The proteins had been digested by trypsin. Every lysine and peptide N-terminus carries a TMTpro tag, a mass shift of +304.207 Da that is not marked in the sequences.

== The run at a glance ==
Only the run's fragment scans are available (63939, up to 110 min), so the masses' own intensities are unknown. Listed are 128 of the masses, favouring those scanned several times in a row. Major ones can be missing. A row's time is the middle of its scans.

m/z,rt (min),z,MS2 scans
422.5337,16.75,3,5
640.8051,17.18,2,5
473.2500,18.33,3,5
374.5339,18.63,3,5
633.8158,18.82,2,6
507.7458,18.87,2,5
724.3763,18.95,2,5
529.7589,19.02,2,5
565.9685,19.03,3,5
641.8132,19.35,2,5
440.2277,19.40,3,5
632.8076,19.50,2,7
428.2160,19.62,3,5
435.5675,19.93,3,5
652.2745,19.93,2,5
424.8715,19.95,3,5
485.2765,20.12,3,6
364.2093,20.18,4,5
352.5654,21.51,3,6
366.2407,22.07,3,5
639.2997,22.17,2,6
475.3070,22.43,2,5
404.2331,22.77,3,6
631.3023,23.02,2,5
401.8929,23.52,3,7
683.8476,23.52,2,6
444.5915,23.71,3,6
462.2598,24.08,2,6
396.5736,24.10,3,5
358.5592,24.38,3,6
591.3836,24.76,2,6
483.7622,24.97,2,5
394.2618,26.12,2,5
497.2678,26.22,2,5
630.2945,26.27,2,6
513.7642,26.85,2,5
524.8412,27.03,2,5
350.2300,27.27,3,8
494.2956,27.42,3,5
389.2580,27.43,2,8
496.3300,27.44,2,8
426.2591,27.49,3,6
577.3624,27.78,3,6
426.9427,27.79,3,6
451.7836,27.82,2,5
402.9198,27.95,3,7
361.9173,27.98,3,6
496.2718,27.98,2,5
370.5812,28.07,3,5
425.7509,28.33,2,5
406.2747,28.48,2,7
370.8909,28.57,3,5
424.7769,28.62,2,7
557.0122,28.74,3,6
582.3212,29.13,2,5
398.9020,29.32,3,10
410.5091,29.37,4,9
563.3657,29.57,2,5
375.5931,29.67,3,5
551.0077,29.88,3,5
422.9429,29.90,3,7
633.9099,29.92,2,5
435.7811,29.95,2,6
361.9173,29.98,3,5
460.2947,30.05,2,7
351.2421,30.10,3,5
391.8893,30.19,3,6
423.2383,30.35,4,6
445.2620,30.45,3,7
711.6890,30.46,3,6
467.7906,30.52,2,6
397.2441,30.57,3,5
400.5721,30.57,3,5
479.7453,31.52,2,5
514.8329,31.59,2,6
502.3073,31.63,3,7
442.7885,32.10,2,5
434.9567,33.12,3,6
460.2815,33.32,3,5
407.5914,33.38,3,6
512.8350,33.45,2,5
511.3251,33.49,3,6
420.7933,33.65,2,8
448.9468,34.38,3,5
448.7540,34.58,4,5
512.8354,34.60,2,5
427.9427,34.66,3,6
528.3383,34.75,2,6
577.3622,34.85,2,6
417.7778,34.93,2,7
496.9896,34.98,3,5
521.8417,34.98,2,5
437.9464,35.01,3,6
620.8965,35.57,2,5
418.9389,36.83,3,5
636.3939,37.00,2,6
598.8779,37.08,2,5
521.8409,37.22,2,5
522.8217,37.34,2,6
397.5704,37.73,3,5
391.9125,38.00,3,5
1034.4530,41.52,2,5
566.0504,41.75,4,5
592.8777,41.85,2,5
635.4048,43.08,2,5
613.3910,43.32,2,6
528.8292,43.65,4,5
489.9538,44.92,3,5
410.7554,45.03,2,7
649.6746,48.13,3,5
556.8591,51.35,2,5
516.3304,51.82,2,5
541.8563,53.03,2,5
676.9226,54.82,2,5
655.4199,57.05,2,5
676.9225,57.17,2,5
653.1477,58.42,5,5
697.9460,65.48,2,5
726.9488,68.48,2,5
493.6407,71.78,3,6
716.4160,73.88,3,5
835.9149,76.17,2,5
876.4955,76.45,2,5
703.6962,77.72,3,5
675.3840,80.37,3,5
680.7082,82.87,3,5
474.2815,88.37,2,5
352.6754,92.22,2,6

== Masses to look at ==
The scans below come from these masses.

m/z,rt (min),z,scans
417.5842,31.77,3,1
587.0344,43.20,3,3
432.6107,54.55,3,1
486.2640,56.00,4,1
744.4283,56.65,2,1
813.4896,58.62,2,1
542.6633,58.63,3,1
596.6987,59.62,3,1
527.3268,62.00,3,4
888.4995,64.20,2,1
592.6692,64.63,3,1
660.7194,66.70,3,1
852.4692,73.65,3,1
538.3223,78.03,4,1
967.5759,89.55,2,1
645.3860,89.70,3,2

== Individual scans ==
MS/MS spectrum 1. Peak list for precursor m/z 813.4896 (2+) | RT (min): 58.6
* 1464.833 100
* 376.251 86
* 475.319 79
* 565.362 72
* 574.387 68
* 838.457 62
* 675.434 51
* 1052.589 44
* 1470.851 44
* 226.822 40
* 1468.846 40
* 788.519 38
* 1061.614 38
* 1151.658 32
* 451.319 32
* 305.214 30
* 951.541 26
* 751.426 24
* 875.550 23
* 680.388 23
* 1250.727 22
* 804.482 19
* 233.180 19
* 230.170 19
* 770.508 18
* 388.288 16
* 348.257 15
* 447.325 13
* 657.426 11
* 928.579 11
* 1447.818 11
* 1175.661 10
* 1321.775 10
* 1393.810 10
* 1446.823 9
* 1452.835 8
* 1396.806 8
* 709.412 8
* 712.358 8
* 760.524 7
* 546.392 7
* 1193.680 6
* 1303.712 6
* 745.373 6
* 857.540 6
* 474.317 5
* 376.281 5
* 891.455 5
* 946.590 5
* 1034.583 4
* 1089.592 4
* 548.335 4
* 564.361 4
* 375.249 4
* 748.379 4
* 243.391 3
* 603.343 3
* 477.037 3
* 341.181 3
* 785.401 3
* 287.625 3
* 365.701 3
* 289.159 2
First choice: AVVTLSADNK, 99%
Explained peaks: tag ion = 305.21; a1 = 348.26; b1 = 376.25; a2 = 447.33; y1 = 451.32; b2 = 475.32; a3 = 546.39; y2-NH3 = 548.34; y2 = 565.36; b3 = 574.39; b4-H2O = 657.43; b4 = 675.43; y3 = 680.39; y4 = 751.43; a5 = 760.52; b5-H2O = 770.51; b5 = 788.52; precursor-H2O++ = 804.48; y5 = 838.46; b6-H2O = 857.54; b6 = 875.55; b7-H2O = 928.58; b7 = 946.59; y6 = 951.54; y7-H2O = 1034.58; y7 = 1052.59; b8 = 1061.61; y8 = 1151.66; b9 = 1175.66; y9 = 1250.73

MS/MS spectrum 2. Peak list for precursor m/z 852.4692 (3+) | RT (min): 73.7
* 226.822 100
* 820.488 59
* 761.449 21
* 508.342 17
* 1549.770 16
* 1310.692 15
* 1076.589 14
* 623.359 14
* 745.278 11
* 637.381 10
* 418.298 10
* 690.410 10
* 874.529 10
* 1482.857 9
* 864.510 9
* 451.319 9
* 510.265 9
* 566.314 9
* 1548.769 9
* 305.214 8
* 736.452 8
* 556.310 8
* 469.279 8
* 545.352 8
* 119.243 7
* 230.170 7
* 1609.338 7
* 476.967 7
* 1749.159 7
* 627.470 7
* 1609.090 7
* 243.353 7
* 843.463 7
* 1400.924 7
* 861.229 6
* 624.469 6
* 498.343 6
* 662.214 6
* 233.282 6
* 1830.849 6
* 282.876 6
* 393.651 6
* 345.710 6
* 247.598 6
First choice: LNSAAISDYAPNGLQVEGK, 99%
Explained peaks: tag ion = 305.21; b1 = 418.30; y1 = 451.32; y2 = 508.34; int(PNGLQ) = 510.27; y8-NH3++ = 566.31; y9++ = 623.36; y3 = 637.38; b4 = 690.41; y4 = 736.45; b5 = 761.45; y5 = 864.51; b6 = 874.53; b8 = 1076.59; b10 = 1310.69

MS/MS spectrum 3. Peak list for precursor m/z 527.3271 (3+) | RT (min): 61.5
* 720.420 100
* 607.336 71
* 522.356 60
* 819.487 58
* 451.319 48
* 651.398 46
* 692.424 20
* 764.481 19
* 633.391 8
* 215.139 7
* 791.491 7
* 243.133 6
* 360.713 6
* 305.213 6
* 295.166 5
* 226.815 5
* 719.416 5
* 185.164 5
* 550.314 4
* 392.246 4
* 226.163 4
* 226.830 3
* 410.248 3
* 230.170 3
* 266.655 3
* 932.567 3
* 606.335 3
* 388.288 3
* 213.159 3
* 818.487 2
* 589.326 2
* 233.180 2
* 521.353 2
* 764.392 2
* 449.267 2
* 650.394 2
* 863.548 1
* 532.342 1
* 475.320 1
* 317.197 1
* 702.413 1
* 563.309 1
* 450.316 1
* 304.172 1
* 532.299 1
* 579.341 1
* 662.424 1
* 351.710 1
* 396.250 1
First choice: not identified

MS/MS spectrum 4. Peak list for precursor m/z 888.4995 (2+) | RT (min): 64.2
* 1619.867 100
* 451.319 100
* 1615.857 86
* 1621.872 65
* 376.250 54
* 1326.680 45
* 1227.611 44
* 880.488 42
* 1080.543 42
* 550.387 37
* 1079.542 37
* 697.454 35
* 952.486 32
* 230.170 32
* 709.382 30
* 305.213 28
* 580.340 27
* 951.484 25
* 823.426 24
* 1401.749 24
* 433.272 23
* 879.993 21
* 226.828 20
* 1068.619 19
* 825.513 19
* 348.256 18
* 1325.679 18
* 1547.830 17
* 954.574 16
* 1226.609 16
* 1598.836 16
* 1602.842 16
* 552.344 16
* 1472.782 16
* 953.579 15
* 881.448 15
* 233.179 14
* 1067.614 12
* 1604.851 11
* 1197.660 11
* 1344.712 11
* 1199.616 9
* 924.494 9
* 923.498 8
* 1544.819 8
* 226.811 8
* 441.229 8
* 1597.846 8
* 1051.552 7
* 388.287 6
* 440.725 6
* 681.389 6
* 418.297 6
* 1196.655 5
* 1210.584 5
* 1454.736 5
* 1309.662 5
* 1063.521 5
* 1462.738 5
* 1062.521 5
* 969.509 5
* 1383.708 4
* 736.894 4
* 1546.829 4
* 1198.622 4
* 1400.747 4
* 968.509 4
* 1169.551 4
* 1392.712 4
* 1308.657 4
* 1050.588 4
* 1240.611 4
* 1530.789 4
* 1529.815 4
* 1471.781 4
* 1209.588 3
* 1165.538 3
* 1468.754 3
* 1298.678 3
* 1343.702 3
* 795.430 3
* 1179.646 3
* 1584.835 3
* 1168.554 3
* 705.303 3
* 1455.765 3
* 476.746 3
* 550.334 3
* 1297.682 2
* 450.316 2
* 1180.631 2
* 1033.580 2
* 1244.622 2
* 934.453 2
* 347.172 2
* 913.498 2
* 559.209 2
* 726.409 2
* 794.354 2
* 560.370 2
First choice: AGFENGAQFVK, 99%
Explained peaks: tag ion = 305.21; int(AQF) = 347.17; a1 = 348.26; b1 = 376.25; b2 = 433.27; y1 = 451.32; y2 = 550.39; a3 = 552.34; b3 = 580.34; a4 = 681.39; y3 = 697.45; b4 = 709.38; a5 = 795.43; b5 = 823.43; y4 = 825.51; precursor-NH3++ = 879.99; precursor-NH3++ iso1 = 880.49; b7-NH3 = 934.45; b7 = 951.48; y6 = 953.58; y6 iso1 = 954.57; y7-NH3 = 1050.59; a8 = 1051.55; b8-NH3 = 1062.52; b8-NH3 iso1 = 1063.52; y7 = 1067.61; b8 = 1079.54; b8 iso1 = 1080.54; y8 = 1196.66; a9 = 1198.62; b9-NH3 = 1209.59; b9 = 1226.61; a10 = 1297.68; a10 iso1 = 1298.68; b10-NH3 = 1308.66; b10-NH3 iso1 = 1309.66; b10 = 1325.68; y10-NH3 = 1383.71; y10 = 1400.75

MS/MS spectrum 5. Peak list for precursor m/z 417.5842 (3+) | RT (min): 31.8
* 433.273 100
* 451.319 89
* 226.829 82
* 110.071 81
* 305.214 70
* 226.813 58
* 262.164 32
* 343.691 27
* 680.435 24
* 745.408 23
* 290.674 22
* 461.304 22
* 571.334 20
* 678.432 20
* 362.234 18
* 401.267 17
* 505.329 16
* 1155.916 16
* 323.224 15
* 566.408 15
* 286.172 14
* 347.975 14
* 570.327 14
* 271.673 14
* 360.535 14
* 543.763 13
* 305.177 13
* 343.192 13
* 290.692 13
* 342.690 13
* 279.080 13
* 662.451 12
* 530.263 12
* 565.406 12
First choice: unknown

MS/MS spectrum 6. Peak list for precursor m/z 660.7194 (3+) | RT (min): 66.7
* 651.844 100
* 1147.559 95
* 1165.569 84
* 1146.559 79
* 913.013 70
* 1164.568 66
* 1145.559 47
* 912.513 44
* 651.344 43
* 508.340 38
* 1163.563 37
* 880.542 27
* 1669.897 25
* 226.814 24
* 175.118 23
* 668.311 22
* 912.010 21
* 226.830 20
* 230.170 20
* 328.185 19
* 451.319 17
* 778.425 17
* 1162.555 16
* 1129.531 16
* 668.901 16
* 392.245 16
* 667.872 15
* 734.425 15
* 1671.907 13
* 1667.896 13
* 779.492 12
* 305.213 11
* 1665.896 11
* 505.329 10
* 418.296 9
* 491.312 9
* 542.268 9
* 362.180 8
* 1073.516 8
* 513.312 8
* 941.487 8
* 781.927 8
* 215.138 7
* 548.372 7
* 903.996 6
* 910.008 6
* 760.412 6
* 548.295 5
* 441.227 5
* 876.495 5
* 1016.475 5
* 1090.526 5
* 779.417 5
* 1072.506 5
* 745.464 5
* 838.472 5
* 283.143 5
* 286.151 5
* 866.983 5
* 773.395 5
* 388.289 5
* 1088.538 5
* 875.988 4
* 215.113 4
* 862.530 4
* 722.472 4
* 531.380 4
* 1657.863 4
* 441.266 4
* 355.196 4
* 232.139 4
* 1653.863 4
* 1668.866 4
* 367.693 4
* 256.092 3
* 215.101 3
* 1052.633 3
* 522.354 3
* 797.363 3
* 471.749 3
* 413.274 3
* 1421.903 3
First choice: LLDKEEMPLQR, 90%
Explained peaks: y1 = 175.12; y2-NH3 = 286.15; tag ion = 305.21; b1 = 418.30; y4 = 513.31; b2 = 531.38; y8++ = 667.87; b6++ = 668.90; b7++ = 734.43; y6 = 773.40; y10++ = 781.93

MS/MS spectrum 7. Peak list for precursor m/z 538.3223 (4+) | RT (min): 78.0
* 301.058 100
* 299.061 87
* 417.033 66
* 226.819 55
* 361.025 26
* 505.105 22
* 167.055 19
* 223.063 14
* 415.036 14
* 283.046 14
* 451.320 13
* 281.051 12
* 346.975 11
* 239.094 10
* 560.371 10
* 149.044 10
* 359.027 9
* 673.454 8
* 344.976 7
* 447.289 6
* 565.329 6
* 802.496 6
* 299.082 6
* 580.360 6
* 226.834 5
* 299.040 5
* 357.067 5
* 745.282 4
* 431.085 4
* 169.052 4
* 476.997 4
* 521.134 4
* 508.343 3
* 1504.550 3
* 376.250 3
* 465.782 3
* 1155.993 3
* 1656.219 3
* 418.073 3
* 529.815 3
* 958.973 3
First choice: AALLEQQAVLSAAEK, 90%
Explained peaks: b1 = 376.25; b2 = 447.29; y1 = 451.32; b3 = 560.37; y2 = 580.36; b4 = 673.45; b5 = 802.50

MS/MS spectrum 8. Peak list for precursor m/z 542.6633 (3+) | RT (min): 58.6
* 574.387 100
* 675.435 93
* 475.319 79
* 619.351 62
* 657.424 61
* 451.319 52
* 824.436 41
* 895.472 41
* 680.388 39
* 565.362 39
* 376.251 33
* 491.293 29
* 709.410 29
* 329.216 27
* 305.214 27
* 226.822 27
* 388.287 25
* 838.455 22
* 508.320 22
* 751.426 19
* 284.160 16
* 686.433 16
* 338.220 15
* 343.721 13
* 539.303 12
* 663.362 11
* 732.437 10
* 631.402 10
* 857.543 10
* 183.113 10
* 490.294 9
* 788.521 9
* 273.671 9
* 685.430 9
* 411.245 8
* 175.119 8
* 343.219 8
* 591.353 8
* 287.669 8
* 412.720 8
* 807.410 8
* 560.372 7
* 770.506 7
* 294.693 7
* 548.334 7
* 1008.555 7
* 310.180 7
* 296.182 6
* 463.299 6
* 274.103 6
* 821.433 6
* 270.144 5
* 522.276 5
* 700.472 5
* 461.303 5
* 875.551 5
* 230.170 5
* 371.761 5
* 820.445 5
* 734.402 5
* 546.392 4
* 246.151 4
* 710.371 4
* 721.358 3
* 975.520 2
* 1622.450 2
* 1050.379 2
The same neutral mass as scan 1, in a different charge state and at about the same time. Recurring here: scan 1's b4, b5, b6, y1, y2, y3, y4 and y5.
First choice: AVVTLSADNK, 99%
Explained peaks: int(SAD) = 274.10; tag ion = 305.21; b1 = 376.25; y1 = 451.32; b2 = 475.32; a3 = 546.39; y2-NH3 = 548.33; y2 = 565.36; b3 = 574.39; b4-H2O = 657.42; y3-NH3 = 663.36; b4 = 675.44; y3 = 680.39; y4-NH3 = 734.40; y4 = 751.43; b5-H2O = 770.51; b5 = 788.52; y5-H2O = 820.45; y5-NH3 = 821.43; y5 = 838.46; b6-H2O = 857.54; b6 = 875.55

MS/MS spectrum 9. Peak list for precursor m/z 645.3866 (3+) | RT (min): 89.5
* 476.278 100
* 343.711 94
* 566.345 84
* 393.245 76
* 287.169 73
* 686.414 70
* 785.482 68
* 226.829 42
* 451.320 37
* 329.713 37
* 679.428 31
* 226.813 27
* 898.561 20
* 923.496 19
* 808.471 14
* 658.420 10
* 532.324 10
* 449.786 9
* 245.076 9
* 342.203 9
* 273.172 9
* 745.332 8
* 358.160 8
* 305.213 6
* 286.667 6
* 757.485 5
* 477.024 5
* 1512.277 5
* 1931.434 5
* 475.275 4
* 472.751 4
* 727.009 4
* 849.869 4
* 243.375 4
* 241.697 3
First choice: GNPLVLLDEIDK, 99%
Explained peaks: int(DE) = 245.08; tag ion = 305.21; int(LLD) = 342.20; int(LDE) = 358.16; y1 = 451.32; b2 = 476.28; y2 = 566.35; a4 = 658.42; y3 = 679.43; b4 = 686.41; a5 = 757.49; b5 = 785.48; y4 = 808.47; b6 = 898.56; y5 = 923.50

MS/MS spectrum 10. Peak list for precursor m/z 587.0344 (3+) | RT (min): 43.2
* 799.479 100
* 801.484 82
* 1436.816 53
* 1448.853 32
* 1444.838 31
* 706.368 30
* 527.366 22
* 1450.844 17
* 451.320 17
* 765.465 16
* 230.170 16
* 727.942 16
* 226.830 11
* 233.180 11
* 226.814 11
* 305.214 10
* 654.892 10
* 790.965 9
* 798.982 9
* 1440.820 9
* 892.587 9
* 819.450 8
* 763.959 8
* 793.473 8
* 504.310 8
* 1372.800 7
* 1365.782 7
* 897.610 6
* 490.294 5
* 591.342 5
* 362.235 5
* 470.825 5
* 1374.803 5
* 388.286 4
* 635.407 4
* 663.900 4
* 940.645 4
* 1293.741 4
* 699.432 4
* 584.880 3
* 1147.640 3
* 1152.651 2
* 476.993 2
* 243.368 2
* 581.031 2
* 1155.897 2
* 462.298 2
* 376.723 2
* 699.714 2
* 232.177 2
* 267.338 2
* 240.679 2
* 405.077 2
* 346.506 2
First choice: GQTDLGKK, 99%
Explained peaks: tag ion = 305.21; b1 = 362.24; y1 = 451.32; a2 = 462.30; y3++ = 470.83; b2 = 490.29; y4++ = 527.37; precursor-H2O+++ = 581.03; y5++ = 584.88; b3 = 591.34; y6++ = 635.41; b7++ = 654.89; y7++ = 699.43; b4 = 706.37; b5 = 819.45; y3 = 940.65

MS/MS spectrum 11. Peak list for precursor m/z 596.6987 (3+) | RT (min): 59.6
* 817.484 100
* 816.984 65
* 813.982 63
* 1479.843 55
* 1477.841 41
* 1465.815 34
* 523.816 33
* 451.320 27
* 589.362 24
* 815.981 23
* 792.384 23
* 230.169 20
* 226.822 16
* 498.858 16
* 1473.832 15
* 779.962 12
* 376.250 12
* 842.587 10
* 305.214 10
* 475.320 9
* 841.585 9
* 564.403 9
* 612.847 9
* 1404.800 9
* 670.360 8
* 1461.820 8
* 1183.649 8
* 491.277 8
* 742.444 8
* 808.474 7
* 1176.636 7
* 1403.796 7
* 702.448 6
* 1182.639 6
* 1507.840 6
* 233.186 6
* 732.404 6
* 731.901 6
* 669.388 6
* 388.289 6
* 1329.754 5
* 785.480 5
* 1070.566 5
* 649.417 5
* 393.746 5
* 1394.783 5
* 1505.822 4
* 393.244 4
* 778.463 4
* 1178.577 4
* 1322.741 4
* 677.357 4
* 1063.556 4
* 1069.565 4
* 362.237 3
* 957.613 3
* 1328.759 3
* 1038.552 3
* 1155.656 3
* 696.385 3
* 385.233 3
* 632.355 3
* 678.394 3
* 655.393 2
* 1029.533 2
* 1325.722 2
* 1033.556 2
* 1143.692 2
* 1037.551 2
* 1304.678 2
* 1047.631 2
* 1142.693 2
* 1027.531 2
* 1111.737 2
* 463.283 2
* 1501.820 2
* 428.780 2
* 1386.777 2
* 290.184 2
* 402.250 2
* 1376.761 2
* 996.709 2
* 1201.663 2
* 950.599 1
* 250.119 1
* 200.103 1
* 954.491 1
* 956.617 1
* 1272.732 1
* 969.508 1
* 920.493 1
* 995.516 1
First choice: GEWDKIK, 90%
Explained peaks: tag ion = 305.21; b1 = 362.24; y1 = 451.32; a2 = 463.28; b2 = 491.28; y3++ = 498.86; y2 = 564.40; b5++ = 612.85; y5++ = 649.42; b6++ = 669.39; b3 = 677.36; b4 = 792.38; y3 = 996.71; y4 = 1111.74

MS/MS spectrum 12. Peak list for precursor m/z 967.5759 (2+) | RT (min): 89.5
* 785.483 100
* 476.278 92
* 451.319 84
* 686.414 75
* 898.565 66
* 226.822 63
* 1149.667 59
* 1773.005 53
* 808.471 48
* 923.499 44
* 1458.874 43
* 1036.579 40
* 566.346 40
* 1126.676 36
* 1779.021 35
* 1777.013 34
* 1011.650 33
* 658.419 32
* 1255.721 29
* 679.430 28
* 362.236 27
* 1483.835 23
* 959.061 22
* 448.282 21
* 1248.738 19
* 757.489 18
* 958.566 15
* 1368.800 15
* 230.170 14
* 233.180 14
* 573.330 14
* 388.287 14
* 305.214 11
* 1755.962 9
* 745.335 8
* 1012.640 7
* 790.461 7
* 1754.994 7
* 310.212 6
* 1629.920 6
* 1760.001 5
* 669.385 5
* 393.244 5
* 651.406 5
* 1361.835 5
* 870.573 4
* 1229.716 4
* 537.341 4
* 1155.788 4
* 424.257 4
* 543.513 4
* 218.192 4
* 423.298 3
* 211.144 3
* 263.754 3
The same neutral mass as scan 9, in a different charge state and at about the same time. Recurring here: scan 9's b4, b5, b6, y1, y2, y3, y4 and y5.
First choice: GNPLVLLDEIDK, 99%
Explained peaks: int(PL) = 211.14; tag ion = 305.21; int(PLV) = 310.21; b1 = 362.24; int(PLVL) = 423.30; int(NPLV) = 424.26; a2 = 448.28; y1 = 451.32; b2 = 476.28; y2 = 566.35; b3 = 573.33; int(PLVLLD) = 651.41; a4 = 658.42; b4-NH3 = 669.39; y3 = 679.43; b4 = 686.41; a5 = 757.49; b5 = 785.48; y4-H2O = 790.46; y4 = 808.47; a6 = 870.57; b6 = 898.57; y5 = 923.50; precursor-H2O++ = 958.57; precursor-NH3++ = 959.06; b7 = 1011.65; y6 = 1036.58; b8 = 1126.68; y7 = 1149.67; y8 = 1248.74; b9 = 1255.72; b10 = 1368.80; y10 = 1458.87; b11 = 1483.84

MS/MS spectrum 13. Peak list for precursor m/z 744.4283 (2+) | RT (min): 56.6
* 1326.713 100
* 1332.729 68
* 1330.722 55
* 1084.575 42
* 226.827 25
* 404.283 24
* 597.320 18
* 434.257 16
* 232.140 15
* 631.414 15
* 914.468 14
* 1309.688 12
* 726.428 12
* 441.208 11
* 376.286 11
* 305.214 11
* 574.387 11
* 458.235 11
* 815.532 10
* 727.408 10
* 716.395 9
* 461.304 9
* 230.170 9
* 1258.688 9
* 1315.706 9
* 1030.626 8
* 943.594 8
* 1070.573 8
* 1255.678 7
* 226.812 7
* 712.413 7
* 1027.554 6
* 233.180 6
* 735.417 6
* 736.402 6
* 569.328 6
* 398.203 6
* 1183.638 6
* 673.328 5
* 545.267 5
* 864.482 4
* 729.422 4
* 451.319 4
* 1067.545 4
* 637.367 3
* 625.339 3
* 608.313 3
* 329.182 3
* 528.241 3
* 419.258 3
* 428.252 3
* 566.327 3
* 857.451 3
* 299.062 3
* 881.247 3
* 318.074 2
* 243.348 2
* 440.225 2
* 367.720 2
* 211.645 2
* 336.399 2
First choice: VGLGIAQSPEGR, 99%
Explained peaks: y2 = 232.14; tag ion = 305.21; a1 = 376.29; b1 = 404.28; y4-H2O = 440.23; y4-NH3 = 441.21; y4 = 458.24; b2 = 461.30; y5-NH3 = 528.24; y5 = 545.27; b3 = 574.39; b4 = 631.41; y6 = 673.33; precursor-H2O++ = 735.42; b6 = 815.53; y8 = 857.45; y9 = 914.47; b7 = 943.59; y10 = 1027.55; b8 = 1030.63; y11-NH3 = 1067.55; y11 = 1084.58

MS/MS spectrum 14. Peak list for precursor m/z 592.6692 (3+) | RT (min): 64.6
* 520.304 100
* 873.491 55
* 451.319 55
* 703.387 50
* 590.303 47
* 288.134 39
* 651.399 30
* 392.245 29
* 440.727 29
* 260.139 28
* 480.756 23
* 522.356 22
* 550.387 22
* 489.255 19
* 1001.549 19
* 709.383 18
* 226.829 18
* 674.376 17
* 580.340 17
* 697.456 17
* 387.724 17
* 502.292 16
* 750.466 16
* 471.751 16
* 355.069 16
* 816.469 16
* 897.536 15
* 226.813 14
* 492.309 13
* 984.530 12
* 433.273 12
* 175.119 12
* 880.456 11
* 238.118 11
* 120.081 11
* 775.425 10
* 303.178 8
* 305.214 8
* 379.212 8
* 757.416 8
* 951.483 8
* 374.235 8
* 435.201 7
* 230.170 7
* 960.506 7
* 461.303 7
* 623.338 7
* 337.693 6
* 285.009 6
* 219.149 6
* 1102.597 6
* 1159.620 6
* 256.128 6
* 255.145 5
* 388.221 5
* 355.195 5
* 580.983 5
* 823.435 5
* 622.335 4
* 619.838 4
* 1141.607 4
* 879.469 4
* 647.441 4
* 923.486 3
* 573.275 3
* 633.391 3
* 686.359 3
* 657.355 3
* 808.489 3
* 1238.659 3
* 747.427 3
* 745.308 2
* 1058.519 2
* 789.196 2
The same neutral mass as scan 4, in a different charge state and at about the same time. Shared peaks include scan 4's b2, b3, b4, b7, y1, y2 and y3.
First choice: AGFENGAQFVK, 99%
Explained peaks: F immonium = 120.08; tag ion = 305.21; b2 = 433.27; y1 = 451.32; y2 = 550.39; b3 = 580.34; y3 = 697.46; b4 = 709.38; y4-NH3 = 808.49; a7 = 923.49; b7 = 951.48

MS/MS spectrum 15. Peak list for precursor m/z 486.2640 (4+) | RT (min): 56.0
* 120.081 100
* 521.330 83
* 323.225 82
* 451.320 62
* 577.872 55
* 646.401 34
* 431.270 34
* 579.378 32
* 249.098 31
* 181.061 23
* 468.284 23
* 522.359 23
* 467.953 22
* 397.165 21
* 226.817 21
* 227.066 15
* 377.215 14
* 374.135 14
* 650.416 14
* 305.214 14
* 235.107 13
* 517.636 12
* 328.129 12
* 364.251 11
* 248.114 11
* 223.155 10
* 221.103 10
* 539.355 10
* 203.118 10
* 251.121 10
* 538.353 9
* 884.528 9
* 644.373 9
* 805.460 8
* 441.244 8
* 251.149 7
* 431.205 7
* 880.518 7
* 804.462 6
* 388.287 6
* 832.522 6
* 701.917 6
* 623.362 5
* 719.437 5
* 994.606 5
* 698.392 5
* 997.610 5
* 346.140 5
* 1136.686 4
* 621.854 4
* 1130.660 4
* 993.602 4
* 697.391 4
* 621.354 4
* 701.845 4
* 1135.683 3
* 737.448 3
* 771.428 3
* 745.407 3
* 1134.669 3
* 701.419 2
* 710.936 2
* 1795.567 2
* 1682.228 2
First choice: EDFMQHISAGAK, 99%
Explained peaks: F immonium = 120.08; tag ion = 305.21; int(MQH) = 397.17; y1 = 451.32; y2 = 522.36; y3 = 579.38; y4 = 650.42; b10-H2O++ = 701.85; y5-H2O = 719.44; y5 = 737.45; y6-H2O = 832.52

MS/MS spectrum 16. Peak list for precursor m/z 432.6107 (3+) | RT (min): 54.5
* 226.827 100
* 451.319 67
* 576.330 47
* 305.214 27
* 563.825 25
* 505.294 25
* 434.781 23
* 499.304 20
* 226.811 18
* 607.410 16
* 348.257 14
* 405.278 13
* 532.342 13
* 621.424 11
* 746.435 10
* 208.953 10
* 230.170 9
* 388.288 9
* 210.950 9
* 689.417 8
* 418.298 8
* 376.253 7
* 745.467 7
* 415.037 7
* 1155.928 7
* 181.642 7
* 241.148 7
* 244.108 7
First choice: AEALGVK, 98%
Explained peaks: tag ion = 305.21; a1 = 348.26; b1 = 376.25; y1 = 451.32; b2 = 505.29; b3 = 576.33; y3 = 607.41; b4 = 689.42; b5 = 746.44

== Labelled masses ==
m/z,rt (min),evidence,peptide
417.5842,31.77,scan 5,unknown
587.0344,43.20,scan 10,GQTDLGKK
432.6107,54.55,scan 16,AEALGVK
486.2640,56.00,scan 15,EDFMQHISAGAK
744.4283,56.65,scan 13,VGLGIAQSPEGR
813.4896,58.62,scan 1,AVVTLSADNK
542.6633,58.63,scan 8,AVVTLSADNK
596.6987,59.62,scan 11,GEWDKIK
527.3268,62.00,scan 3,unknown
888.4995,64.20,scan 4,AGFENGAQFVK
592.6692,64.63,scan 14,AGFENGAQFVK
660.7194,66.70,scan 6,LLDKEEMPLQR
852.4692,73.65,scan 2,LNSAAISDYAPNGLQVEGK
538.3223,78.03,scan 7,AALLEQQAVLSAAEK
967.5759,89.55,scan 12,GNPLVLLDEIDK
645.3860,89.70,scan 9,GNPLVLLDEIDK